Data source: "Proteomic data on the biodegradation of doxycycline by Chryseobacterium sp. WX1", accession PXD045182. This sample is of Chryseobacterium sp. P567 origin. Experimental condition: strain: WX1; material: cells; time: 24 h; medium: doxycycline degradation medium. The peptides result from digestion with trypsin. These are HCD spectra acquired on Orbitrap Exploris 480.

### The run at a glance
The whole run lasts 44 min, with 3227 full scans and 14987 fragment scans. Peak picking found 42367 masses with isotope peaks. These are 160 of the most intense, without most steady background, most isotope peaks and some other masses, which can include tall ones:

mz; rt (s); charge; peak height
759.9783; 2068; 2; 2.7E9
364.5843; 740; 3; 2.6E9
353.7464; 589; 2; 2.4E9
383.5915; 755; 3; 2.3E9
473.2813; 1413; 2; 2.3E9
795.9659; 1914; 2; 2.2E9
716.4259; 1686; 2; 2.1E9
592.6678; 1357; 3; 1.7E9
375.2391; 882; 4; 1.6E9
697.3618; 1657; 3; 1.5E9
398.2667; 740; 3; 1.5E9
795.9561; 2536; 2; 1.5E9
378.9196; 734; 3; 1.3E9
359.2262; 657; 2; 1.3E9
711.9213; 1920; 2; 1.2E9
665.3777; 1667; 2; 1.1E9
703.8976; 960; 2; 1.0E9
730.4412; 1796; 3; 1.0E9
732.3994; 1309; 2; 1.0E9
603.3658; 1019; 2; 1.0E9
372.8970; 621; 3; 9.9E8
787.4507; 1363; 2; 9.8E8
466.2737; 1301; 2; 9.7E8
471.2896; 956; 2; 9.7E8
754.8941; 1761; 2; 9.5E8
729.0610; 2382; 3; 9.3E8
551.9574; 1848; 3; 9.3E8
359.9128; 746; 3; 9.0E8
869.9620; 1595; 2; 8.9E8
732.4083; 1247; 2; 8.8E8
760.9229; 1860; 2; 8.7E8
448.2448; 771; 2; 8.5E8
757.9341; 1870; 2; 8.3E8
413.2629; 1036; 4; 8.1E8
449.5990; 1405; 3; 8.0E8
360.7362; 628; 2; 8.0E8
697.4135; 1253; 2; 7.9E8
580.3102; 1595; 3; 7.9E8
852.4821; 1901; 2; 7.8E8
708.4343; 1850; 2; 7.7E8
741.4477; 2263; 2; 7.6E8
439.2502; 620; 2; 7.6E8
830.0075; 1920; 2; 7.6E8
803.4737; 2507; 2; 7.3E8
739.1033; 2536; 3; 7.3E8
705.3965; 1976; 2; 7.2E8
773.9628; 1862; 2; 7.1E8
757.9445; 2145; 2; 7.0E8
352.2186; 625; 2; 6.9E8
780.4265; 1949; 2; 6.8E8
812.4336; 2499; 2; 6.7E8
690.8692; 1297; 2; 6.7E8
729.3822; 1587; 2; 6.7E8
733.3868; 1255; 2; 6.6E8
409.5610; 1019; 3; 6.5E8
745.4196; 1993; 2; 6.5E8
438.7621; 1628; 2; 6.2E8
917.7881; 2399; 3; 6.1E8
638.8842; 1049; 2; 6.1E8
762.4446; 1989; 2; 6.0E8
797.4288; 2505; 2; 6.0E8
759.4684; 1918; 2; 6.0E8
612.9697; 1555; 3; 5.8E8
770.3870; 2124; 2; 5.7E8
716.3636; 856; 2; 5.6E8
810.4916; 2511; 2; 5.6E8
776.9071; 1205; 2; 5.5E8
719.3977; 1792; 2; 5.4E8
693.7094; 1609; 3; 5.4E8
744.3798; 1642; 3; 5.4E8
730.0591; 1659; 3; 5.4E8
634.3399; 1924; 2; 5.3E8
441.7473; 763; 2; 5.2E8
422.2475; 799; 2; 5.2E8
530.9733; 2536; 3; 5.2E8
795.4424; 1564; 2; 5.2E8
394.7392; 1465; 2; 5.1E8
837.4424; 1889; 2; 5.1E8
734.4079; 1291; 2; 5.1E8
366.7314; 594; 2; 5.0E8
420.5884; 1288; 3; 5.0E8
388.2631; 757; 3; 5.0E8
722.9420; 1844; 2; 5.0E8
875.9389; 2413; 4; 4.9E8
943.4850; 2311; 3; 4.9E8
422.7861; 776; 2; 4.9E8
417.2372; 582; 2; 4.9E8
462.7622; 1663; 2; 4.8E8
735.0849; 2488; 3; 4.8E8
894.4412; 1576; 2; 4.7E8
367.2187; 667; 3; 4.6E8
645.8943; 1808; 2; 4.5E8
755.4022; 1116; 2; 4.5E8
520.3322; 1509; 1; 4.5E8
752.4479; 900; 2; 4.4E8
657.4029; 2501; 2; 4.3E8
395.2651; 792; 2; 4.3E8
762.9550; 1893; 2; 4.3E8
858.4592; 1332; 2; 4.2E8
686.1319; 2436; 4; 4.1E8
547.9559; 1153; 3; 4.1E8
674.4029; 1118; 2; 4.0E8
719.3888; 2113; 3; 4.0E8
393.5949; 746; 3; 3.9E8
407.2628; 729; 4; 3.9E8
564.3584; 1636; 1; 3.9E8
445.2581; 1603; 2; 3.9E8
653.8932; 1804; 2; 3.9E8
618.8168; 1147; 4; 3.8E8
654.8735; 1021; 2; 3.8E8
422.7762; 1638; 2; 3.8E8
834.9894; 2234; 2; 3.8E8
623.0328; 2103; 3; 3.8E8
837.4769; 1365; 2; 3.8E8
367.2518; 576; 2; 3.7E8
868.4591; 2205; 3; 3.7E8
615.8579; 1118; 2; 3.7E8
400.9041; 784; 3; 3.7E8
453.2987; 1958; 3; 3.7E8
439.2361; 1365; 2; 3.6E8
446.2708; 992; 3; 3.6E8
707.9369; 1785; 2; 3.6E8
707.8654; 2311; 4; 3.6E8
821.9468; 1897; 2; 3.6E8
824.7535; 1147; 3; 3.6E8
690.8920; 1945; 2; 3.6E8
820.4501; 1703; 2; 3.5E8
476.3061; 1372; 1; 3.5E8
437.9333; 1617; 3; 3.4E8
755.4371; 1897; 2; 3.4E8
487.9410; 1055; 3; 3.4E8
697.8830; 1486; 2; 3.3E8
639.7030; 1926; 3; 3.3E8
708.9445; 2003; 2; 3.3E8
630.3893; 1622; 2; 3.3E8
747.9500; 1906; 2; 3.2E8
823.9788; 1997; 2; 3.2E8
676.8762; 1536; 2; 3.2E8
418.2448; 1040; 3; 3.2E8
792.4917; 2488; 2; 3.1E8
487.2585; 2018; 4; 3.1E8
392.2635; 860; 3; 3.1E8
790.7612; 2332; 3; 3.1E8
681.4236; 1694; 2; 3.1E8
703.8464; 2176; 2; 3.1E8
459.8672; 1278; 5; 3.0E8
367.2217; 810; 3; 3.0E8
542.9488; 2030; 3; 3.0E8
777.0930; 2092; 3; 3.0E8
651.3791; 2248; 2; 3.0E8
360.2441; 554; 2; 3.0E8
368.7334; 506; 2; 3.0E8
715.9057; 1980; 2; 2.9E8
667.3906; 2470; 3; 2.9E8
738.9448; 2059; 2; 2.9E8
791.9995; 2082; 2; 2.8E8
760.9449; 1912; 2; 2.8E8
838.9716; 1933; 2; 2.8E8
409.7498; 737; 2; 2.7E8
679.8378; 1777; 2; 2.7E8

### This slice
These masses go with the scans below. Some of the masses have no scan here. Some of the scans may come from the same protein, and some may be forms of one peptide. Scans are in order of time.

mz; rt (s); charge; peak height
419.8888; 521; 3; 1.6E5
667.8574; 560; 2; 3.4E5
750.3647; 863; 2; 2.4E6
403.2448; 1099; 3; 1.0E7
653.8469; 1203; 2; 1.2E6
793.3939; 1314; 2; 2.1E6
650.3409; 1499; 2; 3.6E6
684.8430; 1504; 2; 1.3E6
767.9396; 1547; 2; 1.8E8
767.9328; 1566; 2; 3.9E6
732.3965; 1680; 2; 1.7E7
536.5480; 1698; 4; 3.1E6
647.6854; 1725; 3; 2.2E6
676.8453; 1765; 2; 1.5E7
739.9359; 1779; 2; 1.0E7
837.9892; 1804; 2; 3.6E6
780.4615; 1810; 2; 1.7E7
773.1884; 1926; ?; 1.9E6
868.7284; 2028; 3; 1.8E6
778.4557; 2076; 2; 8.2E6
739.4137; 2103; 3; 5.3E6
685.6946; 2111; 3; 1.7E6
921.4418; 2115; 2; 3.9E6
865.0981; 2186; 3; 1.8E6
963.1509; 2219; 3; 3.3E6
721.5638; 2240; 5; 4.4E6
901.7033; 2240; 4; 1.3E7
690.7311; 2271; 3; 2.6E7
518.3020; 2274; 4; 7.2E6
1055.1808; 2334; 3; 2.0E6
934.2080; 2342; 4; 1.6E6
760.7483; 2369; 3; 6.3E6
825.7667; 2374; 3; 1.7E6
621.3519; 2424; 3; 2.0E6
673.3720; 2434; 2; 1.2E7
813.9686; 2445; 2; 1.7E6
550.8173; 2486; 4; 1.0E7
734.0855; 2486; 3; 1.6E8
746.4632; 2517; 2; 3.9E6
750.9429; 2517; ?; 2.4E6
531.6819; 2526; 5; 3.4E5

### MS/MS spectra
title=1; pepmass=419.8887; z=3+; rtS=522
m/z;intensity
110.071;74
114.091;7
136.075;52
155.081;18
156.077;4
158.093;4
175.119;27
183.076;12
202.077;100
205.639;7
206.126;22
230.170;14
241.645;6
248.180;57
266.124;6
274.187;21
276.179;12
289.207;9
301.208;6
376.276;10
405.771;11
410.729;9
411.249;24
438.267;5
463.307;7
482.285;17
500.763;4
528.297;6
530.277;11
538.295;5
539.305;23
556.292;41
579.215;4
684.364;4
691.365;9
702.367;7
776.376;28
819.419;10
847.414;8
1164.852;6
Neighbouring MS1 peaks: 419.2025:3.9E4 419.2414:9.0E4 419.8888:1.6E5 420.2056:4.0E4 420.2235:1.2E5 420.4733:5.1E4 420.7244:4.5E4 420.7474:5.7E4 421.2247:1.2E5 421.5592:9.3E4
Best candidate: [TMT6plex]-EAGS[Dehydrated]YGAHVR
Probability: 0.60
Runners-up: [TMT6plex]-E[Dehydrated]AGSYGAHVR - 0.30
Fragment ions (best match): y1 +R 175.12; y2 +V 274.19; y3 +H 411.25; y3²⁺ 206.13; y4 +A 482.29; y4²⁺ 241.65; y5 +G 539.31; y6 +Y 702.37; b4 556.29; b6 +YG 776.38; b7 +A 847.41; y1-NH3 158.09; a4 528.30; a7 819.42; int(GAH) 266.12; Imm-H 110.07; Imm-Y 136.08; cleaved tag 230.17

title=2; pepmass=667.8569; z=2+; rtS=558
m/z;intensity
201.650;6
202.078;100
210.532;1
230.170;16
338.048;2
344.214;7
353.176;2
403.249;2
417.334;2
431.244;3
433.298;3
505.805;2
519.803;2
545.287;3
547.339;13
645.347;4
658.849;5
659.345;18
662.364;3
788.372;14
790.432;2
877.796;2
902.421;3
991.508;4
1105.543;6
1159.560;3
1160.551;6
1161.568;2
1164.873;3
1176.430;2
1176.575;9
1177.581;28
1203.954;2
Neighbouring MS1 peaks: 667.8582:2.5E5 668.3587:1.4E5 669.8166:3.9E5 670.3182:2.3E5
Best candidate: [TMT6plex]-NSNQDNGK[TMT6plex]
Probability: 0.99
Fragment ions: y2 +GK[TMT6plex] 433.30; y3 +N 547.34; y4 +D 662.36; y5 +Q 790.43; y7 +SN 991.51; b1 +[TMT6plex]-N 344.21; b2 +S 431.24; b3 +N 545.29; b5 +QD 788.37; b6 +N 902.42; y4-NH3 645.35; a2 403.25; precursor-H2O²⁺ 658.85; precursor-NH3²⁺ 659.35; cleaved tag 230.17

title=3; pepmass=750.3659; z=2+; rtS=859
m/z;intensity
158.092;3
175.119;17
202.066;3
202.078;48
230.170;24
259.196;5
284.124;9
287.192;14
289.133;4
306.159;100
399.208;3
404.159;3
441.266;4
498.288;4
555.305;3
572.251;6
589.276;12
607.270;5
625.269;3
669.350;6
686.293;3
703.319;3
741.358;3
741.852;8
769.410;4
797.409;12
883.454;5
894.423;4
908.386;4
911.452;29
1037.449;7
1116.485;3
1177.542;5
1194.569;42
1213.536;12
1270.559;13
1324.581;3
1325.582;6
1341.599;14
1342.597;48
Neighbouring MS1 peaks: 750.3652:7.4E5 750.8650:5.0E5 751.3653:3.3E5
Best candidate: [TMT6plex]-GPGGGNQNPADMR
Probability: 0.99
Fragment ions: y1 +R 175.12; y2 +M 306.16; y5 +PAD 589.28; y6 +N 703.32; y11 1116.49; y12 +P 1213.54; y12²⁺ 607.27; b1 +[TMT6plex]-G 287.19; b3 +PG 441.27; b4 +G 498.29; b5 +G 555.31; b6 +N 669.35; b7 +Q 797.41; b8 +N 911.45; b11 +PAD 1194.57; y1-NH3 158.09; y2-NH3 289.13; y3-NH3 404.16; y5-NH3 572.25; y6-NH3 686.29; b8-NH3 894.42; b11-NH3 1177.54; a1 259.20; a7 769.41; a8 883.45; precursor-H2O²⁺ 741.36; precursor-NH3²⁺ 741.85; int(PAD) 284.12; cleaved tag 230.17

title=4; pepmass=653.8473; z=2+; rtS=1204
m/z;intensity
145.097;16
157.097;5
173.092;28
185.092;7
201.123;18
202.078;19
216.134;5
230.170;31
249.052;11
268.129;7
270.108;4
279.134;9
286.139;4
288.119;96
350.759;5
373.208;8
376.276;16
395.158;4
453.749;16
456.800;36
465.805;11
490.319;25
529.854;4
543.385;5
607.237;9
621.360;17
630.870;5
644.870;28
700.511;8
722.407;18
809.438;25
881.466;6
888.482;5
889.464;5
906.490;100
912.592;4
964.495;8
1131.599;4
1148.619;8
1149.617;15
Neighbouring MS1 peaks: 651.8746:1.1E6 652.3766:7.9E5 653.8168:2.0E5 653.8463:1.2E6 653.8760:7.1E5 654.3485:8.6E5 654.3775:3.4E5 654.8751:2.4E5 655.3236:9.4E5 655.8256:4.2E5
Best candidate: TADIPSTMNK[TMT6plex]
Probability: 0.99
Fragment ions: y1 +K[TMT6plex] 376.28; y2 +N 490.32; y3 +M 621.36; y4 +T 722.41; y5 +S 809.44; y6 +P 906.49; y6²⁺ 453.75; b2 +TA 173.09; b3 +D 288.12; y6-H2O 888.48; y6-NH3 889.46; b3-H2O 270.11; a2 145.10; int(PS-CO) 157.10; int(PS) 185.09; int(PST-H2O) 268.13; int(PST) 286.14; cleaved tag 230.17

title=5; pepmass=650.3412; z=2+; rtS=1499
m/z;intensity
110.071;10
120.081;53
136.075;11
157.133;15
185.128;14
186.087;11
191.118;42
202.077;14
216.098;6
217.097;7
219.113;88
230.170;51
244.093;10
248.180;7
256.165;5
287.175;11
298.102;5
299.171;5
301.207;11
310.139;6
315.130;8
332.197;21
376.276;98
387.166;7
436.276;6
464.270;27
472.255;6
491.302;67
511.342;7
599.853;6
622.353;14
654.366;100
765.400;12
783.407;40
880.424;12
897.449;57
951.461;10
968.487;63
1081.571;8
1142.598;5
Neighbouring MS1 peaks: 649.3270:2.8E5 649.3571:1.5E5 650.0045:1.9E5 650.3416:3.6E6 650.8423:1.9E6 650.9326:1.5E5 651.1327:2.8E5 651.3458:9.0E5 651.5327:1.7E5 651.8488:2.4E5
Best candidate: FAIANEYDK[TMT6plex]
Probability: 0.99
Fragment ions: y1 +K[TMT6plex] 376.28; y2 +D 491.30; y3 +Y 654.37; y4 +E 783.41; y5 +N 897.45; y6 +A 968.49; y7 +I 1081.57; b2 +FA 219.11; b3 +I 332.20; y4-H2O 765.40; y5-NH3 880.42; y6-NH3 951.46; a2 191.12; int(AI-CO) 157.13; int(AI) 185.13; int(AN) 186.09; int(NE-CO) 216.10; int(NE) 244.09; int(AIA) 256.17; int(IAN) 299.17; int(ANE) 315.13; Imm-F 120.08; Imm-Y 136.08; cleaved tag 230.17

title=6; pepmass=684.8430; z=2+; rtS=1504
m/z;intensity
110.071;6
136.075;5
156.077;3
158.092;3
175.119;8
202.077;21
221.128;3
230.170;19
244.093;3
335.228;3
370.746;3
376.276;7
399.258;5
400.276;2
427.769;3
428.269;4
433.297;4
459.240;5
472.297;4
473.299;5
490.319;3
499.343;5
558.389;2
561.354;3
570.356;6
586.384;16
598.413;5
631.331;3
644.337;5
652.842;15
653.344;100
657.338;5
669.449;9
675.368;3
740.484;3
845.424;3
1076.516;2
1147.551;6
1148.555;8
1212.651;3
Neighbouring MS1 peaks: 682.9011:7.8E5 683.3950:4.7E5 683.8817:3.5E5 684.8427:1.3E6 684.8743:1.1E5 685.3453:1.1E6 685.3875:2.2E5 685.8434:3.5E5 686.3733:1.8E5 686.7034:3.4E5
Best candidate: [TMT6plex]-TEGWGSLSM[Oxidation]R
Probability: 0.60
Runners-up: something unlisted - 0.40
Fragment ions: y1 +R 175.12; y1-NH3 158.09; y8-CH4SO 845.42; precursor-CH4SO²⁺ 652.84; cleaved tag 230.17

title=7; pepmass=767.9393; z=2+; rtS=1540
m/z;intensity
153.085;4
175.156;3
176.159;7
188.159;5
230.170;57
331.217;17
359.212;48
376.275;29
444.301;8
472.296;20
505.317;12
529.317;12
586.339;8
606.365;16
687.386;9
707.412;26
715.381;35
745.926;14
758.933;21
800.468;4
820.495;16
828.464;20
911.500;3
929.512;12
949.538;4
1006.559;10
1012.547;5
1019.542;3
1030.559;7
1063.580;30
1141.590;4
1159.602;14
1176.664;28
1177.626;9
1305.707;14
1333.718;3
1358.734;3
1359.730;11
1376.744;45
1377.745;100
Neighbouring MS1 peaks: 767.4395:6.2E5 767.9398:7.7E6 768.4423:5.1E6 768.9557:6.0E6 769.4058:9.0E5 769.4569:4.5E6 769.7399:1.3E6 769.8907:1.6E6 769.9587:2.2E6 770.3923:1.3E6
Best candidate: [TMT6plex]-ELGGEITTEK[TMT6plex]
Probability: 0.99
Fragment ions: y1 +K[TMT6plex] 376.28; y2 +E 505.32; y3 +T 606.37; y4 +T 707.41; y5 +I 820.50; y6 +E 949.54; y7 +G 1006.56; y8 +G 1063.58; y9 +L 1176.66; b1 +[TMT6plex]-E 359.21; b2 +L 472.30; b3 +G 529.32; b4 +G 586.34; b5 +E 715.38; b6 +I 828.46; b7 +T 929.51; b8 +T 1030.56; b9 +E 1159.60; b7-H2O 911.50; b8-H2O 1012.55; b9-H2O 1141.59; a1 331.22; a2 444.30; a5 687.39; a6 800.47; precursor-H2O²⁺ 758.93; cleaved tag 230.17

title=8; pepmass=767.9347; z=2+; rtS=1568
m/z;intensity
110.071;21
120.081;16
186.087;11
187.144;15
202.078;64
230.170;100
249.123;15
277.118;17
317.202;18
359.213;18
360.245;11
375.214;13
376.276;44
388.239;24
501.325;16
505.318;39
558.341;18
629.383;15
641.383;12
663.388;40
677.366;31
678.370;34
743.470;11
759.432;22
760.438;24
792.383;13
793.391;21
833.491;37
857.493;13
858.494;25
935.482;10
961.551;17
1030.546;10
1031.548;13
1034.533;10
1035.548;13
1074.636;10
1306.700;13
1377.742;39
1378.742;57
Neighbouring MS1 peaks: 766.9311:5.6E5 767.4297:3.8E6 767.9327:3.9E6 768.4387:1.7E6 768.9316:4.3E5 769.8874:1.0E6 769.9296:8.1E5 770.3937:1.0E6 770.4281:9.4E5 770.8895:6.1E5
Best candidate: [TMT6plex]-ELGGEITTEK[TMT6plex]
Probability: 0.50
Runners-up: [TMT6plex]-SALMAEAQQK[TMT6plex] - 0.15; something unlisted - 0.35
Fragment ions (best match): y1 +K[TMT6plex] 376.28; y2 +E 505.32; b1 +[TMT6plex]-E 359.21; b8 1030.55; a3 501.33; precursor-NH3²⁺ 759.43; cleaved tag 230.17

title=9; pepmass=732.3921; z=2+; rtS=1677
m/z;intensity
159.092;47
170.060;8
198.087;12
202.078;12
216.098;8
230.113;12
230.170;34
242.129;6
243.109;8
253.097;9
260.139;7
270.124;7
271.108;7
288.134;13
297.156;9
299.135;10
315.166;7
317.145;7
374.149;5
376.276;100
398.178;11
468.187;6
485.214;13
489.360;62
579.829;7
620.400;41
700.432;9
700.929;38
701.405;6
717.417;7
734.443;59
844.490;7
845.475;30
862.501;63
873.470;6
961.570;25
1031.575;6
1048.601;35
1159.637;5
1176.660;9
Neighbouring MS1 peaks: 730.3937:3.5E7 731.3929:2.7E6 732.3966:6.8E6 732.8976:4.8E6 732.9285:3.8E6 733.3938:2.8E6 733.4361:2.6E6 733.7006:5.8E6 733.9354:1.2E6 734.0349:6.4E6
Best candidate: WTQSVQNMIK[TMT6plex]
Probability: 0.90
Fragment ions: y1 +K[TMT6plex] 376.28; y2 +I 489.36; y3 +M 620.40; y4 +N 734.44; y5 +Q 862.50; y6 +V 961.57; y7 +S 1048.60; y8 +Q 1176.66; b2 +WT 288.13; y4-NH3 717.42; y5-NH3 845.48; y7-NH3 1031.58; y8-NH3 1159.64; y8-H2O²⁺ 579.83; b2-H2O 270.12; b3-H2O 398.18; b4-H2O 485.21; a2 260.14; int(QS-H2O) 198.09; int(QS) 216.10; int(TQ) 230.11; int(QN) 243.11; int(QSV-H2O) 297.16; int(TQS-H2O) 299.14; int(QSV) 315.17; int(TQS) 317.15; int(QNM) 374.15; Imm-W 159.09; cleaved tag 230.17

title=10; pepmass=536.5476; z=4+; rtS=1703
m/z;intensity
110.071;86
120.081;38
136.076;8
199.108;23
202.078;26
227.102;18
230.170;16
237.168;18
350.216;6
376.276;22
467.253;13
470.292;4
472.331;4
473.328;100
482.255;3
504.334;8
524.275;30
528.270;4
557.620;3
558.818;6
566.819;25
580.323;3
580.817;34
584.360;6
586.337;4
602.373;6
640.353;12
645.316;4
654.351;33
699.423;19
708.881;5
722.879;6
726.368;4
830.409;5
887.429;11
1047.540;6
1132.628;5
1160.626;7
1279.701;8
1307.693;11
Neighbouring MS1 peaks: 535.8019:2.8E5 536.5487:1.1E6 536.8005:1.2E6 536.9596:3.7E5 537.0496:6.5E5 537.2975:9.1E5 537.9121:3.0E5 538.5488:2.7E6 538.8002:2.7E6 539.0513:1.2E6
Best candidate: [TMT6plex]-TRPFSDNIFHPEPK[TMT6plex]
Probability: 0.99
Fragment ions: y1 +K[TMT6plex] 376.28; y2 +P 473.33; y2²⁺ 237.17; y3 +E 602.37; y4 +P 699.42; y4²⁺ 350.22; b6²⁺ 467.25; b7 +N 1047.54; b7²⁺ 524.28; b8 +I 1160.63; b8²⁺ 580.82; b9 +F 1307.69; b9²⁺ 654.35; b10²⁺ +H 722.88; b10³⁺ 482.26; b12³⁺ +PE 557.62; y3-H2O 584.36; b2-NH3 470.29; a8 1132.63; a9 1279.70; int(PE-CO) 199.11; int(PE) 227.10; Imm-H 110.07; Imm-F 120.08; cleaved tag 230.17

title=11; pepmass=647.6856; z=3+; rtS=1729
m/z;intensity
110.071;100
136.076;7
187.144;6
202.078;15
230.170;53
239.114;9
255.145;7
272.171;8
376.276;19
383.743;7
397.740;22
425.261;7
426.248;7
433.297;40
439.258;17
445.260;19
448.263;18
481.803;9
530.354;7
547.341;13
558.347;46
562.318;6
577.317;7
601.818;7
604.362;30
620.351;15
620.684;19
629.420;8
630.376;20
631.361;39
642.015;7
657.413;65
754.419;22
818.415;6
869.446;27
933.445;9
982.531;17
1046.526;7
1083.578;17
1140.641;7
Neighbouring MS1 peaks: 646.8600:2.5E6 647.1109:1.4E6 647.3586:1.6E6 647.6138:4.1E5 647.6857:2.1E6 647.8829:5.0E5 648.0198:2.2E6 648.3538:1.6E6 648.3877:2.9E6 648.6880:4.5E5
Best candidate: [TMT6plex]-SQLVHTLN[Deamidated]GSAM[Oxidation]ALPR
Probability: 0.99
Fragment ions: y2 +PR 272.17; y8 818.42; y9 +N[Deamidated] 933.45; y10 +L 1046.53; b2 +[TMT6plex]-SQ 445.26; b3 +L 558.35; b4 +V 657.41; b5²⁺ +H 397.74; b6²⁺ +T 448.26; b8²⁺ +LN[Deamidated] 562.32; y2-NH3 255.15; y8-CH4SO 754.42; y9-CH4SO 869.45; y10-CH4SO 982.53; y11-CH4SO 1083.58; a3 530.35; a4 629.42; precursor-NH3³⁺ 642.02; int(HT) 239.11; Imm-H 110.07; cleaved tag 230.17

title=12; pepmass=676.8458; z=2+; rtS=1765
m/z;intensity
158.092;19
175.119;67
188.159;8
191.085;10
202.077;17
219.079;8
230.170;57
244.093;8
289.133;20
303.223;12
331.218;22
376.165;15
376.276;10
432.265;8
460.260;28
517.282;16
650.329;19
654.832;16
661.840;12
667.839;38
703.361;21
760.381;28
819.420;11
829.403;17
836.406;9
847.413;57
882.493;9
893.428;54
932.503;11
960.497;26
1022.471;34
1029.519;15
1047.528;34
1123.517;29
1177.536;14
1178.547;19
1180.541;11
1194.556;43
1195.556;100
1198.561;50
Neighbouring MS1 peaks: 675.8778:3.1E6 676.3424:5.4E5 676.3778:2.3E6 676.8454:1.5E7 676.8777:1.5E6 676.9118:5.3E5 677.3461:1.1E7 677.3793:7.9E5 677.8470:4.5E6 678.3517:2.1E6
Best candidate: [TMT6plex]-TEGWGSLSMR
Probability: 0.99
Fragment ions: y1 +R 175.12; y6 650.33; y7 +W 836.41; y8 +G 893.43; y9 +E 1022.47; b1 +[TMT6plex]-T 331.22; b2 +E 460.26; b3 +G 517.28; b4 +W 703.36; b5 +G 760.38; b6 +S 847.41; b7 +L 960.50; b8 +S 1047.53; y1-NH3 158.09; y2-NH3 289.13; y3-NH3 376.17; b6-H2O 829.40; b8-H2O 1029.52; a1 303.22; a2 432.27; a6 819.42; a7 932.50; precursor-H2O²⁺ 667.84; int(SM-CO) 191.09; int(SM) 219.08; cleaved tag 230.17

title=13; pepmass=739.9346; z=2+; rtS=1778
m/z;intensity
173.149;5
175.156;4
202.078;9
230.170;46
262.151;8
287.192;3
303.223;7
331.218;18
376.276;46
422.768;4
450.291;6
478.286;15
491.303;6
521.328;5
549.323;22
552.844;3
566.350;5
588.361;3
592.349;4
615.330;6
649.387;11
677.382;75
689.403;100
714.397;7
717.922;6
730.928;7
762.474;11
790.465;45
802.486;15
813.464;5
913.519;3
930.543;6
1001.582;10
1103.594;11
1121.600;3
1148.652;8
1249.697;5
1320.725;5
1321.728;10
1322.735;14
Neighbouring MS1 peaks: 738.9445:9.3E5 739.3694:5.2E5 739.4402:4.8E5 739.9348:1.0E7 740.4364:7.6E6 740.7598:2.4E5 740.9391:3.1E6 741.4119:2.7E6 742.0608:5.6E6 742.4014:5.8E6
Best candidate: [TMT6plex]-TFAQIPTDK[TMT6plex]
Probability: 0.99
Fragment ions: y1 +K[TMT6plex] 376.28; y2 +D 491.30; y3 +T 592.35; y4 +P 689.40; y5 +I 802.49; y6 +Q 930.54; y7 +A 1001.58; y8 +F 1148.65; b1 +[TMT6plex]-T 331.22; b2 +F 478.29; b3 +A 549.32; b4 +Q 677.38; b5 +I 790.47; b8 +PTD 1103.59; y6-NH3 913.52; a1 303.22; a2 450.29; a3 521.33; a4 649.39; a5 762.47; precursor-H2O²⁺ 730.93; cleaved tag 230.17

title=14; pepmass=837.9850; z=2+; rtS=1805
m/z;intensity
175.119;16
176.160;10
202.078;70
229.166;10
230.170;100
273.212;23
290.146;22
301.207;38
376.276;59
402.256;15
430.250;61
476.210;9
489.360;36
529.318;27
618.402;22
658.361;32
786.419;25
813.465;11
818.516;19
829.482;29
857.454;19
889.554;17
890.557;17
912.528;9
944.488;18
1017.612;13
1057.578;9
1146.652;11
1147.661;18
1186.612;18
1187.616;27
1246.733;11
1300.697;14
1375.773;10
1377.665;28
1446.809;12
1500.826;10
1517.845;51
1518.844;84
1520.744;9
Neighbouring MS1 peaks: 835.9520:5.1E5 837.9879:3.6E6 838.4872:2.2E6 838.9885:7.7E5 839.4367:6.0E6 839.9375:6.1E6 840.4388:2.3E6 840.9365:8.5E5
Best candidate: [TMT6plex]-AEVEQASIELK[TMT6plex]
Probability: 0.99
Fragment ions: y1 +K[TMT6plex] 376.28; y2 +L 489.36; y3 +E 618.40; y5 +SI 818.52; y6 +A 889.55; y7 +Q 1017.61; y8 +E 1146.65; b1 +[TMT6plex]-A 301.21; b2 +E 430.25; b3 +V 529.32; b4 +E 658.36; b5 +Q 786.42; b6 +A 857.45; b7 +S 944.49; b8 +I 1057.58; b9 +E 1186.61; a1 273.21; a2 402.26; precursor-NH3²⁺ 829.48; cleaved tag 230.17; y6 isotope 890.56

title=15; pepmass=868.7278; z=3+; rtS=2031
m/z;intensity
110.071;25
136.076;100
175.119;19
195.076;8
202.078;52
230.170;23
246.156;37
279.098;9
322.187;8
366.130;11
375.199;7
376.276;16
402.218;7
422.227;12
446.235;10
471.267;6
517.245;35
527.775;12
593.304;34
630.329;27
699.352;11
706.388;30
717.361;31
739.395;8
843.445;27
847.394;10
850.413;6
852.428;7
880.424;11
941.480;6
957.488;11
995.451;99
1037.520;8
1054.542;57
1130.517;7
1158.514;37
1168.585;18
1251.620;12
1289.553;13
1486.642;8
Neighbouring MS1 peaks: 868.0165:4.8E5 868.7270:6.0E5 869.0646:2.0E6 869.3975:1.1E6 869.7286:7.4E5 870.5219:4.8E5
Best candidate: [TMT6plex]-GDDISYDYMM[Oxidation]NPNHLFAEAR
Probability: 0.90
Runners-up: [TMT6plex]-GDDISYDYM[Oxidation]MNPNHLFAEAR - 0.10
Fragment ions (best match): y1 +R 175.12; y2 +A 246.16; y3 +E 375.20; y4 +A 446.24; y5 +F 593.30; y6 +L 706.39; y7 +H 843.45; y7²⁺ 422.23; y8 +N 957.49; y9 +P 1054.54; y9²⁺ 527.78; y10 +N 1168.59; b2 +[TMT6plex]-GD 402.22; b3 +D 517.25; b4 +I 630.33; b5 +S 717.36; b6 +Y 880.42; b7 +D 995.45; b8 +Y 1158.51; b9 +M 1289.55; y9-NH3 1037.52; y11-CH4SO 1251.62; b5-H2O 699.35; b11-CH4SO 1486.64; a6 852.43; a8 1130.52; precursor-CH4SO³⁺ 847.39; int(YD) 279.10; int(SYD) 366.13; Imm-H 110.07; Imm-Y 136.08; cleaved tag 230.17

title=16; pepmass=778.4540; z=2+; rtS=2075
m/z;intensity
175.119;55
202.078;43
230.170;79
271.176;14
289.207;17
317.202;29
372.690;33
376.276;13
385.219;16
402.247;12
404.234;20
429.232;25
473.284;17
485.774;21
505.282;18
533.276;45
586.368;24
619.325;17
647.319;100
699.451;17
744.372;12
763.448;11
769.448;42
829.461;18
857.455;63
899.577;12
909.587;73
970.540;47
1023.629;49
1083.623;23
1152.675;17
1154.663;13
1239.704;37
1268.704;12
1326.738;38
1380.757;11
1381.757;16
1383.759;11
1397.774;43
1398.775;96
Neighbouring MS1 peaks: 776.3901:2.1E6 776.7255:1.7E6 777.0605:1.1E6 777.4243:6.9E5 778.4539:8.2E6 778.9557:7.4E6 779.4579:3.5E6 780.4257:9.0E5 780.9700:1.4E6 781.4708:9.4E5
Best candidate: unassigned

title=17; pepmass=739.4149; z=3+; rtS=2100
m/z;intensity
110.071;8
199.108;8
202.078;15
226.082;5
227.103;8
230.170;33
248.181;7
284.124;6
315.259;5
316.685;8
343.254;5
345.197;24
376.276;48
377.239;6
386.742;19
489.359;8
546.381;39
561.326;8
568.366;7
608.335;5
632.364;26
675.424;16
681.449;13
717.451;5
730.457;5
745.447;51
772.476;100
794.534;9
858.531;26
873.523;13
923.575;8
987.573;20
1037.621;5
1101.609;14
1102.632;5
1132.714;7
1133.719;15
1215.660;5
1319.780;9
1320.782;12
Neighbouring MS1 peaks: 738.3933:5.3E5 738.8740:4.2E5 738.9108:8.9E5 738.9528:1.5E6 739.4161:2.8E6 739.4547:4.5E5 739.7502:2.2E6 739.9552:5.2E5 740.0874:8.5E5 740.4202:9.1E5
Best candidate: [TMT6plex]-IM[Oxidation]AALLENNQTPEGIK[TMT6plex]
Probability: 0.99
Fragment ions: y1 +K[TMT6plex] 376.28; y2 +I 489.36; y3 +G 546.38; y4 +E 675.42; y5 +P 772.48; y5²⁺ 386.74; y6 +T 873.52; b1 +[TMT6plex]-I 343.25; b3 +M[Oxidation]A 561.33; b4 +A 632.36; b5 +L 745.45; b6 +L 858.53; b7 +E 987.57; b8 +N 1101.61; b9 +N 1215.66; b4-CH4SO 568.37; b5-CH4SO 681.45; b6-CH4SO 794.53; b7-CH4SO 923.58; b8-CH4SO 1037.62; a1 315.26; a5 717.45; int(TP) 199.11; int(PE) 227.10; int(PEG) 284.12; cleaved tag 230.17

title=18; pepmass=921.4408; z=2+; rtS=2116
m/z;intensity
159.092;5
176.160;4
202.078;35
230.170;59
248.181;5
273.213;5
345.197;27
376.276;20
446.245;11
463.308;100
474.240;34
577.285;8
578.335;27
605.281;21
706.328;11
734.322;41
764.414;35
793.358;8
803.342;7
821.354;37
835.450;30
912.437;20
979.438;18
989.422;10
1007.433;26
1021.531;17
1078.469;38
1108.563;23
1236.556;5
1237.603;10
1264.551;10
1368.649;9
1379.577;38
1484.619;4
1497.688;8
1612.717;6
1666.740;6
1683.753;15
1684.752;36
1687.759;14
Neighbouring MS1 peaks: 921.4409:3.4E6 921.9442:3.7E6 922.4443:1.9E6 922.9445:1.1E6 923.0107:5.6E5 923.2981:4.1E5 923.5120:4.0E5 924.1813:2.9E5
Best candidate: [TMT6plex]-DEMESWAWDSK[TMT6plex]
Probability: 0.99
Fragment ions: y1 +K[TMT6plex] 376.28; y2 +S 463.31; y3 +D 578.34; y4 +W 764.41; y5 +A 835.45; y6 +W 1021.53; y7 +S 1108.56; y8 +E 1237.60; y9 +M 1368.65; y10 +E 1497.69; b1 +[TMT6plex]-D 345.20; b2 +E 474.24; b3 +M 605.28; b4 +E 734.32; b5 +S 821.35; b6 +W 1007.43; b7 +A 1078.47; b8 +W 1264.55; b9 +D 1379.58; b5-H2O 803.34; b6-H2O 989.42; a2 446.25; a3 577.29; a4 706.33; a5 793.36; a6 979.44; a8 1236.56; precursor-H2O²⁺ 912.44; Imm-W 159.09; cleaved tag 230.17

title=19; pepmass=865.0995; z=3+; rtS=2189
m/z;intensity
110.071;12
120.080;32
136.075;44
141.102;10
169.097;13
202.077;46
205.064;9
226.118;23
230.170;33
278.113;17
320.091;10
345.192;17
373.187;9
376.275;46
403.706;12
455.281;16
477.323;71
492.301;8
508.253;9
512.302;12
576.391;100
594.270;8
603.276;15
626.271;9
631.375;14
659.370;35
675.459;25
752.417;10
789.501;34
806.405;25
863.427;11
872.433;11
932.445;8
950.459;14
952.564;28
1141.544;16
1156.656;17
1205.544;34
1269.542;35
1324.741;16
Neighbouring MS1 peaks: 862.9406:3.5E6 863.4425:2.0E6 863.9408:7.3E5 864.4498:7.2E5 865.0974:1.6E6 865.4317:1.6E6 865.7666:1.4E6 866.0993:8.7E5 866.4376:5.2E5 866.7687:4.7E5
Best candidate: [TMT6plex]-GPAGFM[Oxidation]GSM[Oxidation]GDPAGFYNVVTK[TMT6plex]
Probability: 0.99
Fragment ions: y1 +K[TMT6plex] 376.28; y2 +T 477.32; y3 +V 576.39; y4 +V 675.46; y5 +N 789.50; y6 +Y 952.56; y8 +GF 1156.66; y10 +PA 1324.74; b3 +[TMT6plex]-GPA 455.28; b4 +G 512.30; b5 +F 659.37; b6 +M[Oxidation] 806.41; b7 +G 863.43; b8 +S 950.46; b11 +M[Oxidation]GD 1269.54; b8-H2O 932.45; b11-CH4SO 1205.54; a5 631.38; int(PA-CO) 141.10; int(PA) 169.10; int(M[Oxidation]G) 205.06; int(PAG) 226.12; int(YN) 278.11; int(M[Oxidation]GD) 320.09; int(PAGF) 373.19; Imm-F 120.08; Imm-Y 136.08; cleaved tag 230.17

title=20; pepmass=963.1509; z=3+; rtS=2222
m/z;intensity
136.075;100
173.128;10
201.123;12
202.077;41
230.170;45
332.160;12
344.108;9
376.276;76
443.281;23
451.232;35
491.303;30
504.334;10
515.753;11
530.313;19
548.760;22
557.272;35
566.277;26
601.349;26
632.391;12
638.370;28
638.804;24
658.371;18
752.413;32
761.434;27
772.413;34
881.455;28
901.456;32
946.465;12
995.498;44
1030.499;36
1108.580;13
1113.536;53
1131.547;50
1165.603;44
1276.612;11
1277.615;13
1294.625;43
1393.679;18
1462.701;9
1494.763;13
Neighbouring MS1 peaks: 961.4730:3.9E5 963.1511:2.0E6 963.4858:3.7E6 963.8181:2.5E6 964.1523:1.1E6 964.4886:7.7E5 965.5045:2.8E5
Best candidate: [TMT6plex]-NVSAGNEETYVSLEGLNENFDK[TMT6plex]
Probability: 0.99
Fragment ions: y1 +K[TMT6plex] 376.28; y2 +D 491.30; y3 +F 638.37; y4 +N 752.41; y5 +E 881.46; y6 +N 995.50; y7 +L 1108.58; y8 +G 1165.60; y11 +SLE 1494.76; b2 +[TMT6plex]-NV 443.28; b3 +S 530.31; b4 +A 601.35; b5 +G 658.37; b6 +N 772.41; b7 +E 901.46; b8 +E 1030.50; b9 +T 1131.55; b11 +YV 1393.68; y9-NH3 1277.62; b9-H2O 1113.54; b12-H2O 1462.70; int(SL-CO) 173.13; int(SL) 201.12; Imm-Y 136.08; cleaved tag 230.17

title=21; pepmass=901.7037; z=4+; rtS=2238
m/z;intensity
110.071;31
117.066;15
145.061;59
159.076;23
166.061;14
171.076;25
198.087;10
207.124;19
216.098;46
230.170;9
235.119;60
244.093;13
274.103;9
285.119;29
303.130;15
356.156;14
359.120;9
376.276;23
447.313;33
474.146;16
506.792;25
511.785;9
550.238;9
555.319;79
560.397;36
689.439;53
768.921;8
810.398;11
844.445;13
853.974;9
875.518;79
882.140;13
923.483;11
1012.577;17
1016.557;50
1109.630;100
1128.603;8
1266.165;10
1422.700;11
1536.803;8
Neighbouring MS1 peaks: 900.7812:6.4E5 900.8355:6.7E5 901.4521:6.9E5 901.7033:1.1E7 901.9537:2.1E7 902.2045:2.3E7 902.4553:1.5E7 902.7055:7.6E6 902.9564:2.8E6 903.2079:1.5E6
Best candidate: SGASADDNEIIFQSHPVEGLGEGAIPHWELAK[TMT6plex]
Probability: 0.99
Fragment ions: y1 +K[TMT6plex] 376.28; y2 +A 447.31; y3 +L 560.40; y4 +E 689.44; y5 +W 875.52; y6 +H 1012.58; y6²⁺ 506.79; y7 +P 1109.63; y7²⁺ 555.32; y12²⁺ 768.92; y14²⁺ +GL 853.97; y17²⁺ +PVE 1016.56; y19²⁺ +SH 1128.60; y21²⁺ +FQ 1266.17; y21³⁺ 844.45; y22³⁺ +I 882.14; b2 +SG 145.06; b3 +A 216.10; b4 +S 303.13; b3-H2O 198.09; b4-H2O 285.12; b5-H2O 356.16; a2 117.07; int(AS) 159.08; int(HP-CO) 207.12; int(HP) 235.12; int(NE) 244.09; int(SAD) 274.10; int(DNE) 359.12; int(DDNE) 474.15; int(PHWE) 550.24; Imm-H 110.07; cleaved tag 230.17

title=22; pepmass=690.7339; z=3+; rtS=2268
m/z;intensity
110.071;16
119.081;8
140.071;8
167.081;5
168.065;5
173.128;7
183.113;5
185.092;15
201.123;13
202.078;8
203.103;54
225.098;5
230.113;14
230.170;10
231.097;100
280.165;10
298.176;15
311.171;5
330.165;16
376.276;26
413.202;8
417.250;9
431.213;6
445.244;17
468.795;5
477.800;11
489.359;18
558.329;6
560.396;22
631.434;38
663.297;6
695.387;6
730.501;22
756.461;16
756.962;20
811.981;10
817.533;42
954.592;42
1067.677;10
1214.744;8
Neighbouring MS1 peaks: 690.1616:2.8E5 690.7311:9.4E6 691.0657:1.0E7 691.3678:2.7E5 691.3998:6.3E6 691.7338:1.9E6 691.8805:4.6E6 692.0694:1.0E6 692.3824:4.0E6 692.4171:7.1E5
Best candidate: TEVTQPSIFIHSVAALK[TMT6plex]
Probability: 0.99
Fragment ions: y1 +K[TMT6plex] 376.28; y2 +L 489.36; y3 +A 560.40; y4 +A 631.43; y5 +V 730.50; y6 +S 817.53; y7 +H 954.59; y7²⁺ 477.80; y8 +I 1067.68; y9 +F 1214.74; y12²⁺ +PSI 756.46; b2 +TE 231.10; b3 +V 330.17; b4 +T 431.21; y7-H2O²⁺ 468.80; y13-NH3²⁺ 811.98; b4-H2O 413.20; a2 203.10; int(PS-H2O) 167.08; int(VT-CO) 173.13; int(VT-H2O) 183.11; int(PS) 185.09; int(VT) 201.12; int(HS) 225.10; int(TQ) 230.11; int(PSI-H2O) 280.17; int(PSI) 298.18; int(PSIF) 445.24; int(PSIFI) 558.33; int(PSIFIH) 695.39; Imm-H 110.07; cleaved tag 230.17; y12²⁺ isotope 756.96

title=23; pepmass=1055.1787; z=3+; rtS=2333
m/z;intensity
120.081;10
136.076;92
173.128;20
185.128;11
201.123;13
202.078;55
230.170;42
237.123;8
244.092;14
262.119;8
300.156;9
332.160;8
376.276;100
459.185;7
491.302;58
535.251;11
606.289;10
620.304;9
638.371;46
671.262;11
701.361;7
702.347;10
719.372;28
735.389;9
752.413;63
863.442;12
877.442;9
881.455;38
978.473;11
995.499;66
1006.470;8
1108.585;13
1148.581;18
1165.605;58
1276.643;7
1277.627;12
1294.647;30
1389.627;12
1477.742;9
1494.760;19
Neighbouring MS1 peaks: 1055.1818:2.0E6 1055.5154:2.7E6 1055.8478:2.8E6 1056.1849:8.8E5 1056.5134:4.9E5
Against scan 20, the neutral mass is about 276.08 Da heavier. Shared peaks include scan 20's y2, y3, y4, y5, y6, y7, y8 and y11. Shifted by that mass: scan 20's b2 to 719.37 (b7 here), b4 to 877.44 (b9 here).
Best candidate: LASSFNVSAGNEETYVSLEGLNENFDK[TMT6plex]
Probability: 0.99
Fragment ions: y1 +K[TMT6plex] 376.28; y2 +D 491.30; y3 +F 638.37; y4 +N 752.41; y5 +E 881.46; y6 +N 995.50; y7 +L 1108.59; y8 +G 1165.61; y9 +E 1294.65; y11 +SL 1494.76; b2 +LA 185.13; b6 620.30; b7 +V 719.37; b9 +SA 877.44; y4-NH3 735.39; y5-H2O 863.44; y6-NH3 978.47; y8-NH3 1148.58; y9-H2O 1276.64; y9-NH3 1277.63; y11-NH3 1477.74; b7-H2O 701.36; b7-NH3 702.35; b14-H2O 1389.63; int(SL-CO) 173.13; int(SL) 201.12; int(NE) 244.09; int(FN) 262.12; int(LEG) 300.16; Imm-F 120.08; Imm-Y 136.08; cleaved tag 230.17

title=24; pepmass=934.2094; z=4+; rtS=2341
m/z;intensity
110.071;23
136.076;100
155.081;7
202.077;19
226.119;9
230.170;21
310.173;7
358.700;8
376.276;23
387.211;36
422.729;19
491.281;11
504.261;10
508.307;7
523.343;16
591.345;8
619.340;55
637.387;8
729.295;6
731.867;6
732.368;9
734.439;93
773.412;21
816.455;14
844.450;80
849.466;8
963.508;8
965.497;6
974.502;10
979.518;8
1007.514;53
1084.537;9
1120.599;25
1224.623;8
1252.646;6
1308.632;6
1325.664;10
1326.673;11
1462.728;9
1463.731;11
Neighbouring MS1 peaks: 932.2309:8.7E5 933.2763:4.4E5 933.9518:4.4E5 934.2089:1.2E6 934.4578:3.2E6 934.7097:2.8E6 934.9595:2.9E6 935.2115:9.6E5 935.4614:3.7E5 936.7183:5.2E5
Best candidate: [TMT6plex]-FNQPGAYLMSNDGYASLNVHTNFNDPNFK[TMT6plex]
Probability: 0.99
Fragment ions: y1 +K[TMT6plex] 376.28; y2 +F 523.34; y3 +N 637.39; y4 +P 734.44; y5 +D 849.47; y6 +N 963.51; y8 +NF 1224.62; y9 +T 1325.66; y10 +H 1462.73; y10²⁺ 731.87; b2 +[TMT6plex]-FN 491.28; b3 +Q 619.34; b5 +PG 773.41; b6 +A 844.45; b7 +Y 1007.51; b8 +L 1120.60; y9-NH3 1308.63; a3 591.35; a6 816.46; a7 979.52; int(PG) 155.08; int(QP) 226.12; Imm-H 110.07; Imm-Y 136.08; cleaved tag 230.17; y10²⁺ isotope 732.37; y9 isotope 1326.67; y10 isotope 1463.73

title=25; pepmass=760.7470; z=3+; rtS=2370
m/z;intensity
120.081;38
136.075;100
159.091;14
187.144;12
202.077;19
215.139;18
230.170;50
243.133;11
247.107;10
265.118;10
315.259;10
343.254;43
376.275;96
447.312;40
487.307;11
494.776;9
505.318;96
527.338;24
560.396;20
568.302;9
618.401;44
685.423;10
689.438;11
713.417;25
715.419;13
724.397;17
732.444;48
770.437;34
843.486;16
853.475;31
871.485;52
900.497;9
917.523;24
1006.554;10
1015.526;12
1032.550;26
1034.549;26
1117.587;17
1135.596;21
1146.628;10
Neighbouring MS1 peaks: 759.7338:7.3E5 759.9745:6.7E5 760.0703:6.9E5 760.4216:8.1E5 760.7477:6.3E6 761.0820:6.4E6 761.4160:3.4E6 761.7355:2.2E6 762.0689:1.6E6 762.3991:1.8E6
Best candidate: [TMT6plex]-LP[Oxidation]AWGTYTLDGQNLEK[TMT6plex]
Probability: 0.65
Runners-up: [TMT6plex]-LPAW[Oxidation]GTYTLDGQNLEK[TMT6plex] - 0.10; something unlisted - 0.25
Fragment ions (best match): y1 +K[TMT6plex] 376.28; y2 +E 505.32; y3 +L 618.40; y4 +N 732.44; y6 +GQ 917.52; y7 +D 1032.55; b1 +[TMT6plex]-L 343.25; b3 +P[Oxidation]A 527.34; b4 +W 713.42; b5 +G 770.44; b6 +T 871.49; b7 +Y 1034.55; b8 +T 1135.60; y2-H2O 487.31; y4-NH3 715.42; y6-NH3 900.50; y7-NH3 1015.53; b6-H2O 853.48; b8-H2O 1117.59; a1 315.26; a4 685.42; a6 843.49; a7 1006.55; int(TL-CO) 187.14; int(TL) 215.14; int(LE) 243.13; int(TY-H2O) 247.11; int(TY) 265.12; Imm-Y 136.08; Imm-W 159.09; cleaved tag 230.17

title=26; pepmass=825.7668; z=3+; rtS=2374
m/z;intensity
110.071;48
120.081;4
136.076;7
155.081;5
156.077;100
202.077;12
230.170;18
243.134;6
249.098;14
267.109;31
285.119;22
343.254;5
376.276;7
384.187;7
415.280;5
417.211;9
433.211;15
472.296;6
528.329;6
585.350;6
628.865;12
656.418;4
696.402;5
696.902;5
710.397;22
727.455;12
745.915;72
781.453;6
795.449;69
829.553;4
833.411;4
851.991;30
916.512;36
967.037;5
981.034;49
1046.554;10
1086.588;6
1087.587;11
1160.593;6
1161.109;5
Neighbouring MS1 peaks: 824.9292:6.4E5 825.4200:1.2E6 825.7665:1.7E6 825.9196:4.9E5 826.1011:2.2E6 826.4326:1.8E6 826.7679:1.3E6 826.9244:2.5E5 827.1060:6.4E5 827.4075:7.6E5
Best candidate: [TMT6plex]-IEK[TMT6plex]PENSYAVLEEMVEH
Probability: 0.99
Fragment ions: y1 +H 156.08; y2 +E 285.12; y3 +V 384.19; b1 +[TMT6plex]-I 343.25; b2 +E 472.30; b3 +K[TMT6plex] 829.55; b3²⁺ 415.28; b5²⁺ +PE 528.33; b6²⁺ +N 585.35; b7²⁺ +S 628.87; b8²⁺ +Y 710.40; b9²⁺ +A 745.92; b10²⁺ +V 795.45; b11²⁺ +L 851.99; b12²⁺ +E 916.51; b13²⁺ +E 981.03; b14²⁺ +M 1046.55; y2-H2O 267.11; int(LE) 243.13; Imm-H 110.07; Imm-Y 136.08; cleaved tag 230.17

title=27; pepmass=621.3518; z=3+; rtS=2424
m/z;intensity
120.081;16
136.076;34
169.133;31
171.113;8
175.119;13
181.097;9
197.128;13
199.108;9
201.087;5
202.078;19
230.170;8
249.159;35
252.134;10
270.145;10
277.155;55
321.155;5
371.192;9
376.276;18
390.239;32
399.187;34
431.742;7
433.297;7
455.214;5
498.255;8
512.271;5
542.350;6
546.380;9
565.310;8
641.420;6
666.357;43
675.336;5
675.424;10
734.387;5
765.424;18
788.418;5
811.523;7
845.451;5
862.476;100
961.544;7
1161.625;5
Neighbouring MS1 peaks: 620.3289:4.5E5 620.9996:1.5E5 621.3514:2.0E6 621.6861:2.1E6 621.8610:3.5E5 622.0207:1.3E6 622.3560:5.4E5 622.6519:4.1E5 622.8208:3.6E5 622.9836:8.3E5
Best candidate: LYLIPTAEVPVTNLYR
Probability: 0.99
Fragment ions: y1 +R 175.12; y4 +NLY 565.31; y5 +T 666.36; y6 +V 765.42; y7 +P 862.48; y7²⁺ 431.74; y8 +V 961.54; y10 +AE 1161.63; b2 +LY 277.16; b3 +L 390.24; y2-NH3 321.16; y7-NH3 845.45; a2 249.16; int(VP-CO) 169.13; int(PT-CO) 171.11; int(PT-H2O) 181.10; int(VP) 197.13; int(PT) 199.11; int(AE) 201.09; int(PTA-H2O) 252.13; int(PTA) 270.15; int(PTAE) 399.19; int(PTAEV) 498.26; Imm-Y 136.08

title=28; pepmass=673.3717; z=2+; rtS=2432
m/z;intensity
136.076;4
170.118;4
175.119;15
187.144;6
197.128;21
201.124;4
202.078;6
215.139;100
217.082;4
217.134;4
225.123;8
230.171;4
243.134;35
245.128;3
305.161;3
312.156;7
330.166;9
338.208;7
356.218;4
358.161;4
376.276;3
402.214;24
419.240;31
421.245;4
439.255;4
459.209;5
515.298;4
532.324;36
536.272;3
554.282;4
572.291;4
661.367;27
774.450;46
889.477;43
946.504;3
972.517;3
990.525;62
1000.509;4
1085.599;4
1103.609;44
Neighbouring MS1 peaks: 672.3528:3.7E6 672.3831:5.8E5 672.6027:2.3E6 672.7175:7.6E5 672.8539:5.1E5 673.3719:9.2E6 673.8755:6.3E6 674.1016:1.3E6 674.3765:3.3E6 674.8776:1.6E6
Best candidate: EILTDLELPFR
Probability: 0.99
Fragment ions: y1 +R 175.12; y3 +PF 419.24; y4 +L 532.32; y5 +E 661.37; y6 +L 774.45; y7 +D 889.48; y8 +T 990.53; y9 +L 1103.61; b2 +EI 243.13; b3 +L 356.22; b5 +TD 572.29; y2-NH3 305.16; y3-NH3 402.21; y4-NH3 515.30; y8-H2O 972.52; y9-H2O 1085.60; b2-H2O 225.12; b3-H2O 338.21; b4-H2O 439.26; b5-H2O 554.28; a2 215.14; int(TD) 217.08; int(PF-CO) 217.13; int(PF) 245.13; int(LTD-H2O) 312.16; int(LTD) 330.17; int(DLE) 358.16; int(TDLE) 459.21

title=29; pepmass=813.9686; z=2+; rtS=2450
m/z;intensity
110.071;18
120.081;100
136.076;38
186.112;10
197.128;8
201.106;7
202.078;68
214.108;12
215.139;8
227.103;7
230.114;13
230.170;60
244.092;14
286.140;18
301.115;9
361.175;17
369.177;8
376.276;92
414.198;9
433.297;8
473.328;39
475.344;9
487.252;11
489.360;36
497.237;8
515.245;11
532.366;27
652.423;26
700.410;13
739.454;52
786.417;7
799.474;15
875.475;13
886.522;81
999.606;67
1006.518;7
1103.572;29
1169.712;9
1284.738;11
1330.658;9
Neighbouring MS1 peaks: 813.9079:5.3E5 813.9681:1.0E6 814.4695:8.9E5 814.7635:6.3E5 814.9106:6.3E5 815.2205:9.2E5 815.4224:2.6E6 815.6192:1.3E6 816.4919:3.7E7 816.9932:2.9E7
Best candidate: ITQDGIIFSYLK[TMT6plex]
Probability: 0.99
Fragment ions: y1 +K[TMT6plex] 376.28; y2 +L 489.36; y3 +Y 652.42; y4 +S 739.45; y5 +F 886.52; y6 +I 999.61; y8 +GI 1169.71; y9 +D 1284.74; b2 +IT 215.14; b5 +QDG 515.25; b2-H2O 197.13; b5-H2O 497.24; a5 487.25; int(TQ) 230.11; int(QD) 244.09; int(DGI) 286.14; int(QDG) 301.12; int(QDGI) 414.20; Imm-F 120.08; Imm-Y 136.08; cleaved tag 230.17

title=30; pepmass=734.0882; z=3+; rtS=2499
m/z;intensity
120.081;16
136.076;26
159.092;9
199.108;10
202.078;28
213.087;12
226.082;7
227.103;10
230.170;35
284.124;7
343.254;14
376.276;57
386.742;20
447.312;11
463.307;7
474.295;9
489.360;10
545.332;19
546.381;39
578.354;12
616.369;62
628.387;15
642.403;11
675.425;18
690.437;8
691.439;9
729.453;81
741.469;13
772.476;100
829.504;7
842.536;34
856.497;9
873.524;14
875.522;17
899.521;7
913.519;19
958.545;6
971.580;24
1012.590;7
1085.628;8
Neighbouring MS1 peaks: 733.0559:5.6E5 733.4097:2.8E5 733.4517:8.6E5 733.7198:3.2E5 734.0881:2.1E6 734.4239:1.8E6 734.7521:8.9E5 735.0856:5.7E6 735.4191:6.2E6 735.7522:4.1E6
Relative to scan 17, this peptide measures about 15.98 Da lighter. Shared peaks include that scan's b1, y1, y2, y3, y4, y5, y5²⁺ and y6. Moved by the same mass: scan 17's b4 to 616.37, b5 to 729.45, b6 to 842.54, b7 to 971.58, b8 to 1085.63.
Best candidate: [TMT6plex]-IMAALLENNQTPEGIK[TMT6plex]
Probability: 0.99
Fragment ions: y1 +K[TMT6plex] 376.28; y2 +I 489.36; y3 +G 546.38; y4 +E 675.43; y5 +P 772.48; y5²⁺ 386.74; y6 +T 873.52; b1 +[TMT6plex]-I 343.25; b2 +M 474.30; b3 +A 545.33; b4 +A 616.37; b5 +L 729.45; b6 +L 842.54; b7 +E 971.58; b8 +N 1085.63; y6-NH3 856.50; int(TP) 199.11; int(PE) 227.10; int(PEG) 284.12; cleaved tag 230.17

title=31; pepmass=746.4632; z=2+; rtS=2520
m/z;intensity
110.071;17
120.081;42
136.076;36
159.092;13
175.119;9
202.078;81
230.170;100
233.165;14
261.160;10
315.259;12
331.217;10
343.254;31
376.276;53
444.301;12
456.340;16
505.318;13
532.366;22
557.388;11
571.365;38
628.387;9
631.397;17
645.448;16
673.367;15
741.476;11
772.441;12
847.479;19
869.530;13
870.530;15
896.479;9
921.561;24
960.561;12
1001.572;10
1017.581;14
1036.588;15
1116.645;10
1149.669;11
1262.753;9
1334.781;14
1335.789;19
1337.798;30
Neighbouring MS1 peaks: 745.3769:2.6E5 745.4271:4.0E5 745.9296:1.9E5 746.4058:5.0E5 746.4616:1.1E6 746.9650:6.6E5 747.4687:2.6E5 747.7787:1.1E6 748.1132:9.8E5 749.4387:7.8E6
Best candidate: [TMT6plex]-LIDFELGVK[TMT6plex]
Probability: 0.99
Fragment ions: y1 +K[TMT6plex] 376.28; y3 +GV 532.37; y4 +L 645.45; y6 +FE 921.56; y7 +D 1036.59; y8 +I 1149.67; b1 +[TMT6plex]-L 343.25; b2 +I 456.34; b3 +D 571.37; b5 +FE 847.48; b6 +L 960.56; b7 +G 1017.58; b8 +V 1116.65; a1 315.26; Imm-F 120.08; cleaved tag 230.17

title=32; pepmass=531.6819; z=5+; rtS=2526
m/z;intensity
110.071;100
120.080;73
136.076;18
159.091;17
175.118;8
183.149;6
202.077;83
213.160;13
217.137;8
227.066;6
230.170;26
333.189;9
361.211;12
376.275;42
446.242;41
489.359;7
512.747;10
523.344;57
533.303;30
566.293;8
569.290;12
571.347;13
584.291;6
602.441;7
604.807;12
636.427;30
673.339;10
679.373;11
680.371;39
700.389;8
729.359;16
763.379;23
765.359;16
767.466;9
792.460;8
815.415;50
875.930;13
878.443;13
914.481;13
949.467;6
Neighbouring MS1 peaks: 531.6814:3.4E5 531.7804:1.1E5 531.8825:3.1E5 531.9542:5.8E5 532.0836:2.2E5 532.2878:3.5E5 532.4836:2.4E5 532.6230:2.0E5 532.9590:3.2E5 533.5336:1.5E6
Best candidate: [TMT6plex]-TDPADHTGLAHYLEHMLFK[TMT6plex]
Probability: 0.99
Fragment ions: y1 +K[TMT6plex] 376.28; y2 +F 523.34; y3 +L 636.43; y4 +M 767.47; b2 +[TMT6plex]-TD 446.24; b5 +PAD 729.36; b8²⁺ +HTG 512.75; b9²⁺ +L 569.29; b10²⁺ +A 604.81; b11²⁺ +H 673.34; b14²⁺ +YLE 875.93; b14³⁺ 584.29; Imm-H 110.07; Imm-F 120.08; Imm-Y 136.08; cleaved tag 230.17

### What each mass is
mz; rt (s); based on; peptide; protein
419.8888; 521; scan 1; [TMT6plex]-EAGS[Dehydrated]YGAHVR (site uncertain); Serine--tRNA ligase (A0A411DP65)
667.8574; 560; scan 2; [TMT6plex]-NSNQDNGK[TMT6plex]; Tricorn protease homolog (A0A411DP80)
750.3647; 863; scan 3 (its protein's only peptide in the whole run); [TMT6plex]-GPGGGNQNPADMR; GLPGLI family protein (A0A411DRN3) (rests on one peptide)
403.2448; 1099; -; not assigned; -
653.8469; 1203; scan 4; TADIPSTMNK[TMT6plex]; TetR/AcrR family transcriptional regulator (A0A411DK80)
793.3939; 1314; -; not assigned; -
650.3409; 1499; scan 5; FAIANEYDK[TMT6plex]; Insulinase family protein (A0A411DTD9)
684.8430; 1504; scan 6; [TMT6plex]-TEGWGSLSM[Oxidation]R (uncertain); TetR/AcrR family transcriptional regulator (A0A411DK80), if the peptide is right
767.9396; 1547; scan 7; [TMT6plex]-ELGGEITTEK[TMT6plex]; Uncharacterized protein (A0A411DQI2)
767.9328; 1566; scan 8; [TMT6plex]-ELGGEITTEK[TMT6plex] (only a guess); Uncharacterized protein (A0A411DQI2), if the peptide is right
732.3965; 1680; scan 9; WTQSVQNMIK[TMT6plex]; Malonyl CoA-acyl carrier protein transacylase (A0A0N0ZTL9)
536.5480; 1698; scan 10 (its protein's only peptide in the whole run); [TMT6plex]-TRPFSDNIFHPEPK[TMT6plex]; Glycerophosphodiester phosphodiesterase (A0A411DMT4) (rests on one peptide)
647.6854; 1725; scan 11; [TMT6plex]-SQLVHTLN[Deamidated]GSAM[Oxidation]ALPR; Serine--tRNA ligase (A0A411DP65)
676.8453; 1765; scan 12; [TMT6plex]-TEGWGSLSMR; TetR/AcrR family transcriptional regulator (A0A411DK80)
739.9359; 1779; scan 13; [TMT6plex]-TFAQIPTDK[TMT6plex]; Insulinase family protein (A0A411DTD9)
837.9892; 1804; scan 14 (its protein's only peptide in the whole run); [TMT6plex]-AEVEQASIELK[TMT6plex]; Hemolysin D (A0A0N0IV76) (rests on one peptide)
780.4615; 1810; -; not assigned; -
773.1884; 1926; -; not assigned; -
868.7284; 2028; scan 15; [TMT6plex]-GDDISYDYMM[Oxidation]NPNHLFAEAR (site uncertain); Uncharacterized protein (A0A411DQI2)
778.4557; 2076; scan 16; not assigned; -
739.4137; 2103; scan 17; [TMT6plex]-IM[Oxidation]AALLENNQTPEGIK[TMT6plex]; Serine--tRNA ligase (A0A411DP65)
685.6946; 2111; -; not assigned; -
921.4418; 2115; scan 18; [TMT6plex]-DEMESWAWDSK[TMT6plex]; Tricorn protease homolog (A0A411DP80)
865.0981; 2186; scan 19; [TMT6plex]-GPAGFM[Oxidation]GSM[Oxidation]GDPAGFYNVVTK[TMT6plex]; TonB-dependent siderophore receptor (A0A411DSC4)
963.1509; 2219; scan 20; [TMT6plex]-NVSAGNEETYVSLEGLNENFDK[TMT6plex]; Insulinase family protein (A0A411DTD9)
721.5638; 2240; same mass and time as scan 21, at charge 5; SGASADDNEIIFQSHPVEGLGEGAIPHWELAK[TMT6plex]; Serine--tRNA ligase (A0A411DP65)
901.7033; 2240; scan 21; SGASADDNEIIFQSHPVEGLGEGAIPHWELAK[TMT6plex]; Serine--tRNA ligase (A0A411DP65)
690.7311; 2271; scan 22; TEVTQPSIFIHSVAALK[TMT6plex]; Malonyl CoA-acyl carrier protein transacylase (A0A0N0ZTL9)
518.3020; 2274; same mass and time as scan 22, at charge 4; TEVTQPSIFIHSVAALK[TMT6plex]; Malonyl CoA-acyl carrier protein transacylase (A0A0N0ZTL9)
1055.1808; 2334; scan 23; LASSFNVSAGNEETYVSLEGLNENFDK[TMT6plex]; Insulinase family protein (A0A411DTD9)
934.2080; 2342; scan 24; [TMT6plex]-FNQPGAYLMSNDGYASLNVHTNFNDPNFK[TMT6plex]; TonB-dependent siderophore receptor (A0A411DSC4)
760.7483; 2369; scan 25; [TMT6plex]-LP[Oxidation]AWGTYTLDGQNLEK[TMT6plex] (uncertain); Tricorn protease homolog (A0A411DP80), if the peptide is right
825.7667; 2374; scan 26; [TMT6plex]-IEK[TMT6plex]PENSYAVLEEMVEH; Serine--tRNA ligase (A0A411DP65)
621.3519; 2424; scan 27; LYLIPTAEVPVTNLYR; Serine--tRNA ligase (A0A411DP65)
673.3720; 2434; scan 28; EILTDLELPFR; Serine--tRNA ligase (A0A411DP65)
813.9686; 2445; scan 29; ITQDGIIFSYLK[TMT6plex]; Insulinase family protein (A0A411DTD9)
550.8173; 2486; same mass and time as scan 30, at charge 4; [TMT6plex]-IMAALLENNQTPEGIK[TMT6plex]; Serine--tRNA ligase (A0A411DP65)
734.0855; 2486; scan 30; [TMT6plex]-IMAALLENNQTPEGIK[TMT6plex]; Serine--tRNA ligase (A0A411DP65)
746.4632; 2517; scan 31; [TMT6plex]-LIDFELGVK[TMT6plex]; Serine--tRNA ligase (A0A411DP65)
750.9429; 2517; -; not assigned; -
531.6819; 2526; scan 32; [TMT6plex]-TDPADHTGLAHYLEHMLFK[TMT6plex]; Insulinase family protein (A0A411DTD9)

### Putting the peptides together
- Scans 1, 11, 17, 21, 26, 27, 28, 30 and 31: 8 peptides of Serine--tRNA ligase (EU348_13285, A0A411DP65, Chryseobacterium indologenes). These scans cover residues 117-148, 152-160, 228-243, 266-275, 291-307, 310-320 and 376-407 of its 422 residues.
- Scans 2 and 18: 2 peptides of Tricorn protease homolog (EU348_13715, A0A411DP80, Chryseobacterium indologenes). These scans cover residues 110-120 and 609-616 of its 1056 residues. Scan 25 may belong here too.
- Scans 4 and 12: 2 peptides of TetR/AcrR family transcriptional regulator (EU348_06040, A0A411DK80, Chryseobacterium indologenes). These scans cover residues 28-37 and 175-184 of its 198 residues. Scan 6 may belong here too.
- Scans 5, 13, 20, 23, 29 and 32: 6 peptides of Insulinase family protein (EU348_21315, A0A411DTD9, Chryseobacterium indologenes). These scans cover residues 83-101, 154-162, 617-643, 763-771 and 896-907 of its 979 residues.
- Scans 7 and 15: 2 peptides of Uncharacterized protein (EU348_16240, A0A411DQI2, Chryseobacterium indologenes). These scans cover residues 470-489 and 553-562 of its 584 residues. Scan 8 may belong here too.
- Scans 9 and 22: 2 peptides of Malonyl CoA-acyl carrier protein transacylase (AOB46_14740, A0A0N0ZTL9, Chryseobacterium indologenes). These scans cover residues 57-73 and 250-259 of its 291 residues.
- Scans 19 and 24: 2 peptides of TonB-dependent siderophore receptor (EU348_19685, A0A411DSC4, Chryseobacterium indologenes). These scans cover residues 142-162 and 248-276 of its 718 residues.